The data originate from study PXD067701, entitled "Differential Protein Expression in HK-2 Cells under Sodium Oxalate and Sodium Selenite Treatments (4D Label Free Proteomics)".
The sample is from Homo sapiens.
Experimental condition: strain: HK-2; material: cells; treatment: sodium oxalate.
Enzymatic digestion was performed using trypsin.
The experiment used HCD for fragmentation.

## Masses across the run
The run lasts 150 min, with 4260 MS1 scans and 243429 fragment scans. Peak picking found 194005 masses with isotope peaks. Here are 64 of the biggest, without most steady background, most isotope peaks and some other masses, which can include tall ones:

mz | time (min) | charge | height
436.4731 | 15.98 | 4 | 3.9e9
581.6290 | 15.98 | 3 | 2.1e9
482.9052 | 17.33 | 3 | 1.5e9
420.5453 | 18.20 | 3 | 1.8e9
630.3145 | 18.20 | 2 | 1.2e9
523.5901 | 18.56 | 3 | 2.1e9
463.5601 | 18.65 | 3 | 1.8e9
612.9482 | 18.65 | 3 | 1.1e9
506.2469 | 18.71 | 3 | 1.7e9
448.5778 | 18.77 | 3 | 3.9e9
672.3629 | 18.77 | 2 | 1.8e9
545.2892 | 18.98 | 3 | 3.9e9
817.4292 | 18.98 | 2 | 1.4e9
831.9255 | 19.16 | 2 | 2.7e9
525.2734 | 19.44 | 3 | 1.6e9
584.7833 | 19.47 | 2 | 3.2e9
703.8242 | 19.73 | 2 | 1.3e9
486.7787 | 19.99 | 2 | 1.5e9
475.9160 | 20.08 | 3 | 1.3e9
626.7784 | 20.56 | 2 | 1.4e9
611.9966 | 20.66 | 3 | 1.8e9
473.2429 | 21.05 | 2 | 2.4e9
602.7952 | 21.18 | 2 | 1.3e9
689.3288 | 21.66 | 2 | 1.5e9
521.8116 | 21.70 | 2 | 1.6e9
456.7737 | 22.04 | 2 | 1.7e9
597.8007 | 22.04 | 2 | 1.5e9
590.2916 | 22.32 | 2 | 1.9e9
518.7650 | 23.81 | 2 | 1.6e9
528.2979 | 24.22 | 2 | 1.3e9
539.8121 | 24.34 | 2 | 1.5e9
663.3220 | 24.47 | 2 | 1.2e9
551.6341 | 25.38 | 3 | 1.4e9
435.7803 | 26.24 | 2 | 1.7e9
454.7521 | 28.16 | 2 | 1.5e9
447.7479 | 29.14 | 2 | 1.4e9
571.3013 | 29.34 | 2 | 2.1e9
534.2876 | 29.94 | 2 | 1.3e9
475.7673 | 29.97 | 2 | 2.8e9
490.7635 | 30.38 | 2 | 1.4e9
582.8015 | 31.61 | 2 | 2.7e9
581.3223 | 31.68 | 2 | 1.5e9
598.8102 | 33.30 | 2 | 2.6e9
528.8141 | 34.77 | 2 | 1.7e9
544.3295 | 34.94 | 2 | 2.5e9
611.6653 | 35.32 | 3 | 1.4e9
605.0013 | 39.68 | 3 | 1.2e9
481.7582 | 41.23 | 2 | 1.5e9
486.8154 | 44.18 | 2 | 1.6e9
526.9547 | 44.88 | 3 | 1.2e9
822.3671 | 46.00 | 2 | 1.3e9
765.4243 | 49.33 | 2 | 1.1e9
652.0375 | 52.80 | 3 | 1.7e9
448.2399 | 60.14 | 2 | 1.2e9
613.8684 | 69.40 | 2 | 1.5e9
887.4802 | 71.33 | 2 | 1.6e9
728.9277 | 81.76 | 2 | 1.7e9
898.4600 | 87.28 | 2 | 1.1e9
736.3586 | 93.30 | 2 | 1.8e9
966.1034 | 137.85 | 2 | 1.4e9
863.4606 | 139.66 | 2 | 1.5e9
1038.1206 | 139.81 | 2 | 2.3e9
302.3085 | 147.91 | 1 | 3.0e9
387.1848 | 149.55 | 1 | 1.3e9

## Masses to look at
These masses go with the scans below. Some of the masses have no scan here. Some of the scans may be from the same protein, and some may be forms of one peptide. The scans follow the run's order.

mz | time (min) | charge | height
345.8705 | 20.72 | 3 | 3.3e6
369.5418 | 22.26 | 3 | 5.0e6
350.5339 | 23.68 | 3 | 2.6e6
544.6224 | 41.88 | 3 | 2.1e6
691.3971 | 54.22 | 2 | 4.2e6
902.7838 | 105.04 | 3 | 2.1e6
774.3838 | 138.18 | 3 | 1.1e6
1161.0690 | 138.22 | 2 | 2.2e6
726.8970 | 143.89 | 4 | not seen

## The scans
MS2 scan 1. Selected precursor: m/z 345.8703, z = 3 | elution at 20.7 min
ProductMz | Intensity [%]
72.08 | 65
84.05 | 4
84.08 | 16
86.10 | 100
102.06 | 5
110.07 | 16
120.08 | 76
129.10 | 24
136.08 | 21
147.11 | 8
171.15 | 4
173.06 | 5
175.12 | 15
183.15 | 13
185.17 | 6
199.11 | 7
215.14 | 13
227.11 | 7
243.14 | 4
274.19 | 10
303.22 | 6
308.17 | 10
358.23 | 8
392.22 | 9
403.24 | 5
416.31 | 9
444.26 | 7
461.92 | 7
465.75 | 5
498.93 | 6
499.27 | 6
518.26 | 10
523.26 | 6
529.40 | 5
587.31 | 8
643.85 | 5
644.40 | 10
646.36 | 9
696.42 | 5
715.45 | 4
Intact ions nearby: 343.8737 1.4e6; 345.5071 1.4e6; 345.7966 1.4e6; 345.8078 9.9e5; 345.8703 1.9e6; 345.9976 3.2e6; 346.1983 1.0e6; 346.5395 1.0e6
Ions assigned: no assignments
Assignment: not identified

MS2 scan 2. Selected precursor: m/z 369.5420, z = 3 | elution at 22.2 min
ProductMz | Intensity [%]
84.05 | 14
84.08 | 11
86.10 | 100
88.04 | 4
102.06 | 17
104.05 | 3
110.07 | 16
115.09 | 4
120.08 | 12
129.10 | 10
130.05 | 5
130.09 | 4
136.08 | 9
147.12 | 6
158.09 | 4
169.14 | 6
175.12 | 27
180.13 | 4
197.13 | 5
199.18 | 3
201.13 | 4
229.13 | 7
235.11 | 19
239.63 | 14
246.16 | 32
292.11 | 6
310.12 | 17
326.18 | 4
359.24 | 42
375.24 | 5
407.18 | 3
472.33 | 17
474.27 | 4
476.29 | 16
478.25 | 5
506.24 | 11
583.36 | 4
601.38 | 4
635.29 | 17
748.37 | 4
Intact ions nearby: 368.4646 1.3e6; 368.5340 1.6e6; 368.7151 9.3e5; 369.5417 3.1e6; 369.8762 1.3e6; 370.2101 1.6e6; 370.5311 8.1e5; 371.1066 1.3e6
Ions assigned:
- 84.05: immonium E-18
- 86.10: immonium L/I
- 88.04: immonium D
- 102.06: immonium E
- 110.07: immonium H
- 158.09: y(1)-17
- 169.14: PV-28 internal
- 175.12: y(1)
- 180.13: y(3)^2
- 197.13: PV internal
- 229.13: y(2)-17
- 246.16: y(2)
- 292.11: b(3)-18
- 310.12: b(3)
- 326.18: PVE internal
- 359.24: y(3)
- 407.18: b(4)
- 472.33: y(4)
- 478.25: a(5)
- 506.24: b(5)
- 583.36: y(5)-18
- 601.38: y(5)
- 635.29: b(6)
- 748.37: b(7)
Assignment: GDHPVELLAR
Reliability: 99%
Competing matches: n/a

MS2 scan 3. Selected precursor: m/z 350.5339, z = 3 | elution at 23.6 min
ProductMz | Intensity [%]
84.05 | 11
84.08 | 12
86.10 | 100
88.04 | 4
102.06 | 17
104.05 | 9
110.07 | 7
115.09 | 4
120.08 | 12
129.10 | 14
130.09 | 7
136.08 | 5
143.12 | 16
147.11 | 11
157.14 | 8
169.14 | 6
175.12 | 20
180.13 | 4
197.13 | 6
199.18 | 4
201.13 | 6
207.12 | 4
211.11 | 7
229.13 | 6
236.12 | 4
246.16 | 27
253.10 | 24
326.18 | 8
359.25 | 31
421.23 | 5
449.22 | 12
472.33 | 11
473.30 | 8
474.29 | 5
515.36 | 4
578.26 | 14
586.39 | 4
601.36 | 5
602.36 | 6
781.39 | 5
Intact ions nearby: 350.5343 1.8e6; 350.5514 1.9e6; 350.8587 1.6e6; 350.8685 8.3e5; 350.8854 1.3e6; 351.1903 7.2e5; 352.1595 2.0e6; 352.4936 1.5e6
Against scan 2, the neutral mass is about 57.02 Da lighter. Shared peaks include that scan's y(1), y(2), y(3), y(3)^2 and y(4). Shifted by that mass: scan 2's b(3) to 253.10 (b(2) here), b(5) to 449.22 (b(4) here), b(6) to 578.26 (b(5) here).
Ions assigned:
- 84.05: immonium E-18
- 86.10: immonium L/I
- 88.04: a(1)
- 102.06: immonium E
- 110.07: immonium H
- 169.14: PV-28 internal
- 175.12: y(1)
- 180.13: y(3)^2
- 197.13: PV internal
- 229.13: y(2)-17
- 246.16: y(2)
- 253.10: b(2)
- 326.18: PVE internal
- 359.25: y(3)
- 449.22: b(4)
- 472.33: y(4)
- 578.26: b(5)
Assignment: DHPVELLAR
Reliability: 99%
Competing matches: n/a

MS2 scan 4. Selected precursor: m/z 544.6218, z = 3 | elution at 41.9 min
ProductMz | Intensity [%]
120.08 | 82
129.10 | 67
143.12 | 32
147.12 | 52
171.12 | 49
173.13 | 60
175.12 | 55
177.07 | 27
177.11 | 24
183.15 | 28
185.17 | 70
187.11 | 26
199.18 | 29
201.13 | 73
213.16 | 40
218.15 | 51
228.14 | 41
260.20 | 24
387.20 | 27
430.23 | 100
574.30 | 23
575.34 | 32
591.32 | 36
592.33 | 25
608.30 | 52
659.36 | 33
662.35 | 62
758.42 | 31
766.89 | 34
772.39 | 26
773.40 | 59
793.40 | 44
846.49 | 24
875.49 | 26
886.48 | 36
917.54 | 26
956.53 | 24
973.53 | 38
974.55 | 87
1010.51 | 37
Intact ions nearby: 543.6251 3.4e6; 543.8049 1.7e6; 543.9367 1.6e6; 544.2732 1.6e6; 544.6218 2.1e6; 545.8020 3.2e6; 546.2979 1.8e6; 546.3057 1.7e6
Ions assigned:
- 173.13: a(2)
- 175.12: y(1)
- 201.13: b(2)
- 387.20: b(3)
- 766.89: y(14)^2
- 772.39: b(7)
- 773.40: y(7)
Assignment: VTWVSQASADQRAGR
Reliability: 90%
Competing matches: n/a

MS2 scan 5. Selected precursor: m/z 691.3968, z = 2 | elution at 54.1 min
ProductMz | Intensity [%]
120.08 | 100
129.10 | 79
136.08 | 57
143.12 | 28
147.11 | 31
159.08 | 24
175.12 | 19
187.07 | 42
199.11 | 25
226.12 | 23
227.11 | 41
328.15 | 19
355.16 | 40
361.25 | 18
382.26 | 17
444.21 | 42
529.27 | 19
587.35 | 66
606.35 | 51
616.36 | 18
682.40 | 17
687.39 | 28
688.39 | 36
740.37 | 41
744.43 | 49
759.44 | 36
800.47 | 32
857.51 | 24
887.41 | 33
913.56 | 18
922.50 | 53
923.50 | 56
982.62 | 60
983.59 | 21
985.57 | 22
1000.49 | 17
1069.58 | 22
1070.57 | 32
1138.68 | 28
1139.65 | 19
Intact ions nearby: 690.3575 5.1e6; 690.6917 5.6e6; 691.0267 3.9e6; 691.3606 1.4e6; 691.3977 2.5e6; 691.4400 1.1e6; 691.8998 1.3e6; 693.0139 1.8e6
Ions assigned:
- 129.10: y(1)-18
- 143.12: a(2)
- 147.11: y(1)
- 606.35: y(11)^2
- 616.36: y(5)
- 682.40: parent-18^2
- 744.43: y(7)
- 857.51: y(8)
- 985.57: y(9)
Assignment: GIPEQIGALQEVK
Reliability: 99%
Competing matches: n/a

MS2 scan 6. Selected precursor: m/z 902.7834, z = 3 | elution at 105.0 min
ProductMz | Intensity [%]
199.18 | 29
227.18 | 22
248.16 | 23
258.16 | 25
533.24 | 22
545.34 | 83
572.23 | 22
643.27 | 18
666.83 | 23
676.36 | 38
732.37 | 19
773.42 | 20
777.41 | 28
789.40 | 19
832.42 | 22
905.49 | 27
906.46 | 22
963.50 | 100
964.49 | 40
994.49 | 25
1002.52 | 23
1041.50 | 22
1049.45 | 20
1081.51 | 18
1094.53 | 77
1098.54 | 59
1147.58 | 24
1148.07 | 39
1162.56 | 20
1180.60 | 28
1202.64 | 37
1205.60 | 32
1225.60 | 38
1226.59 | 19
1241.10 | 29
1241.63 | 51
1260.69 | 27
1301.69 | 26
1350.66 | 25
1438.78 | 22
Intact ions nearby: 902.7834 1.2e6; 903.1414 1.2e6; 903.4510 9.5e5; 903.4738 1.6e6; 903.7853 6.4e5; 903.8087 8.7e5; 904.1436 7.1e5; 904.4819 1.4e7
Ions assigned:
- 248.16: y(2)
- 545.34: y(5)
- 676.36: y(6)
- 732.37: b(14)-18^2
- 777.41: y(7)
- 906.46: y(8)
- 963.50: y(9)
- 994.49: b(9)
- 1081.51: b(10)
- 1094.53: y(10)
- 1162.56: b(11)-18
- 1180.60: b(11)
- 1350.66: b(13)-18
Assignment: GLQVVEHAC[+57.0215]SVTSLMMGETMPSITK
Reliability: 90%
Competing matches: n/a

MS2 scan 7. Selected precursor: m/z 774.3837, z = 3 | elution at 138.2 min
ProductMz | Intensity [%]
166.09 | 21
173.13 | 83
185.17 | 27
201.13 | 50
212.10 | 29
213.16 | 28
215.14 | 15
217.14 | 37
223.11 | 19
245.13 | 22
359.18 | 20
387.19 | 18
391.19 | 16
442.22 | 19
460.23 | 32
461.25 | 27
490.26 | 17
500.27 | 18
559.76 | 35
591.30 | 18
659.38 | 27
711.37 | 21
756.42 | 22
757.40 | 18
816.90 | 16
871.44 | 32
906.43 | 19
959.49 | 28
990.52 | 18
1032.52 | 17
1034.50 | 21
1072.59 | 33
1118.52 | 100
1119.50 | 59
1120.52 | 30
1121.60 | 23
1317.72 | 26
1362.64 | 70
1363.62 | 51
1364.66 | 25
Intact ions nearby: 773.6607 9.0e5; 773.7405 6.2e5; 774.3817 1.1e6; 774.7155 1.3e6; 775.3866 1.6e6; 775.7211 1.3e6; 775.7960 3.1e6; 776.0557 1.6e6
Ions assigned:
- 173.13: a(2)
- 201.13: b(2)
- 212.10: PN internal
- 217.14: PF-28 internal
- 245.13: PF internal
- 359.18: PNF internal
- 387.19: b(4)
- 391.19: y(3)
- 490.26: y(4)
- 500.27: b(5)
- 559.76: y(9)^2
- 591.30: y(5)
- 711.37: b(7)
- 906.43: y(7)
- 959.49: b(9)
- 1118.52: y(9)
- 1362.64: y(11)
Assignment: SLADLPNFTPFPDEWTVEDK
Reliability: 99%
Competing matches: n/a

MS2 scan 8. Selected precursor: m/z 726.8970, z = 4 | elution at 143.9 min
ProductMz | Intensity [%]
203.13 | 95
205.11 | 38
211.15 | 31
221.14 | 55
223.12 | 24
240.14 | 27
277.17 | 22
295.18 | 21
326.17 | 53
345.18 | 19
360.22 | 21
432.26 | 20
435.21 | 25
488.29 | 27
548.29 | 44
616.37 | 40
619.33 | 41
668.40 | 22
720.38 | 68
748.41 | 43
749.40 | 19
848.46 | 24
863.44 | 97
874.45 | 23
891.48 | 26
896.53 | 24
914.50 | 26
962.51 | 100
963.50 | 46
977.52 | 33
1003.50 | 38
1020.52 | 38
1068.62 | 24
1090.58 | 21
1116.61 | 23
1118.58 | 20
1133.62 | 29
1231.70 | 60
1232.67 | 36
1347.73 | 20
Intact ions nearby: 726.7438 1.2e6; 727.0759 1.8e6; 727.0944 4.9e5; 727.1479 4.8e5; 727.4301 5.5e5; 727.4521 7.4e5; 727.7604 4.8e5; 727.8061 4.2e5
Ions assigned:
- 211.15: b(2)
- 326.17: PLD internal
- 435.21: y(3)
- 548.29: y(4)
- 748.41: y(6)
- 863.44: y(7)
- 962.51: y(8)
- 1068.62: b(10)
- 1231.70: b(11)
- 1347.73: y(23)^2
Assignment: IPTAKPELFAYPLDWSIVDSILMER
Reliability: 90%
Competing matches: n/a

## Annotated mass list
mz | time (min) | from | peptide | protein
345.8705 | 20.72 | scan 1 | unlabelled | -
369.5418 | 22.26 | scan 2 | GDHPVELLAR | SPARC
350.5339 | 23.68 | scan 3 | DHPVELLAR | SPARC
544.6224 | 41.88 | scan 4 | VTWVSQASADQRAGR | DHX37
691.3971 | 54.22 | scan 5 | GIPEQIGALQEVK | LRRC8E
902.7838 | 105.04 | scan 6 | GLQVVEHAC[+57.0215]SVTSLMMGETMPSITK | ALDH6A1
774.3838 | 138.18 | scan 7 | SLADLPNFTPFPDEWTVEDK | RCOR1 (or a close relative)
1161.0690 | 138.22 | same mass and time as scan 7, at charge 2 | SLADLPNFTPFPDEWTVEDK | RCOR1 (or a close relative)
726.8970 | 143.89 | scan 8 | IPTAKPELFAYPLDWSIVDSILMER | RBM25

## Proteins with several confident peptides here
- Scans 2 and 3: 2 peptides of SPARC (SPARC, P09486). These scans cover residues 209-218 of its 303 residues.